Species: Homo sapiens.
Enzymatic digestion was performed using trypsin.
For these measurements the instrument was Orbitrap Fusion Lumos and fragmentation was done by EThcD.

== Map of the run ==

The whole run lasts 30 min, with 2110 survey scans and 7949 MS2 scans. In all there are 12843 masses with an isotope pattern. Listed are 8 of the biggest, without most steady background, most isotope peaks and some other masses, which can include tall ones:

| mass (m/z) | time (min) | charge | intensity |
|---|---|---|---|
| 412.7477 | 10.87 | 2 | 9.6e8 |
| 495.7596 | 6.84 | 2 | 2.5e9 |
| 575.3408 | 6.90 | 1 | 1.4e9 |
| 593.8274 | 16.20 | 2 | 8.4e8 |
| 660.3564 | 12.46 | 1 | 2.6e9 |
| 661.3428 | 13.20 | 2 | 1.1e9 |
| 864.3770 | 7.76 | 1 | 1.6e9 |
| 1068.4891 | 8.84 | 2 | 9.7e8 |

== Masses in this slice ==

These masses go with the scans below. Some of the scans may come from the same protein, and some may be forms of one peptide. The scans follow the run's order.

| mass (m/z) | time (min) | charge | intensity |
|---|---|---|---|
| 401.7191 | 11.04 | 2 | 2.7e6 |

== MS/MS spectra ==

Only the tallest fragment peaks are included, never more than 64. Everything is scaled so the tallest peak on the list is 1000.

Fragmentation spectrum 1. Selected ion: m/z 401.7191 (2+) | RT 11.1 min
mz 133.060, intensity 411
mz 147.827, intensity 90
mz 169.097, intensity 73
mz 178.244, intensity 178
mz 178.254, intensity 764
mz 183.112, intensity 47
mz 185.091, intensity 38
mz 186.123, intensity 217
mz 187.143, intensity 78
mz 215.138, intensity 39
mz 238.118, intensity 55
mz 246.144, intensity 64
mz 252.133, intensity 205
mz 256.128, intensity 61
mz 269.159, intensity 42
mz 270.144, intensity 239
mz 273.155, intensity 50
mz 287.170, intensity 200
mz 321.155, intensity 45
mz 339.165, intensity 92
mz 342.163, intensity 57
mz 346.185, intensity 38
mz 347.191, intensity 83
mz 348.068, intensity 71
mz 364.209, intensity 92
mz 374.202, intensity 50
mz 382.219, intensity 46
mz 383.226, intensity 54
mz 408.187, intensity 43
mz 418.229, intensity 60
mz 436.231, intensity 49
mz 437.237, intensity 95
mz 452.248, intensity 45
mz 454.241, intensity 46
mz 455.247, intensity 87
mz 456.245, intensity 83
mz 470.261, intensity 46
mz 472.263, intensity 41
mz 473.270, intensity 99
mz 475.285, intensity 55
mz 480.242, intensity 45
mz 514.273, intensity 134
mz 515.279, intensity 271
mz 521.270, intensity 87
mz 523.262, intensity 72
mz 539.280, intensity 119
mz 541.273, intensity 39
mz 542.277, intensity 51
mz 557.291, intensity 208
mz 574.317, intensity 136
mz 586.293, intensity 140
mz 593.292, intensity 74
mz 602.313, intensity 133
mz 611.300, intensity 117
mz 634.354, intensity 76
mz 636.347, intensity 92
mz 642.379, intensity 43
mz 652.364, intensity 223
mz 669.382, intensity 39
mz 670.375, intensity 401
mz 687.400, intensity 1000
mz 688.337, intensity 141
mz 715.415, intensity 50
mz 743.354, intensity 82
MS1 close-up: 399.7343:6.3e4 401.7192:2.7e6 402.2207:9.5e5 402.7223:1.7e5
Plausible peptides:
#1 DLINEAK (speculative)
#2 DLLNEAK (speculative)
I/L variants: identical fragment masses.
Source protein: V-type proton ATPase subunit E 1 (ATP6V1E1, P36543) (or a close relative), if the peptide is right
Ion assignments, taking the likeliest candidate: [(133.060, "c1"), (246.144, "c2"), (347.191, "y3"), (456.245, "b4"), (470.261, "int(LINE)"), (472.263, "c4-H"), (473.270, "c4"), (557.291, "y5-NH3"), (574.317, "y5"), (602.313, "c5"), (670.375, "y6-NH3"), (687.400, "y6")]

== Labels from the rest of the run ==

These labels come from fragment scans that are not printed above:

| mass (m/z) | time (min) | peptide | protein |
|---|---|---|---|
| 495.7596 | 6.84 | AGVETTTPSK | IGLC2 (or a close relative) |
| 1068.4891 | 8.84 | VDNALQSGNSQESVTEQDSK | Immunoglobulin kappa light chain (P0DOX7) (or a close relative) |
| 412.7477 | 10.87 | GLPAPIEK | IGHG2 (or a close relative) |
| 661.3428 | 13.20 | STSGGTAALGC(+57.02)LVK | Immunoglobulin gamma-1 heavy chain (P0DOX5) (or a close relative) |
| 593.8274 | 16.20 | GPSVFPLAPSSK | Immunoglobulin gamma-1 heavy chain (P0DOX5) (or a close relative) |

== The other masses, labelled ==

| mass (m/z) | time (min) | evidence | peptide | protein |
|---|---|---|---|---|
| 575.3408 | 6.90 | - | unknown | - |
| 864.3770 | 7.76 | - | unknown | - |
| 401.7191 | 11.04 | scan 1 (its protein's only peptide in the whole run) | DLINEAK (only a guess) | ATP6V1E1 (or a close relative), if the peptide is right (rests on one peptide) |
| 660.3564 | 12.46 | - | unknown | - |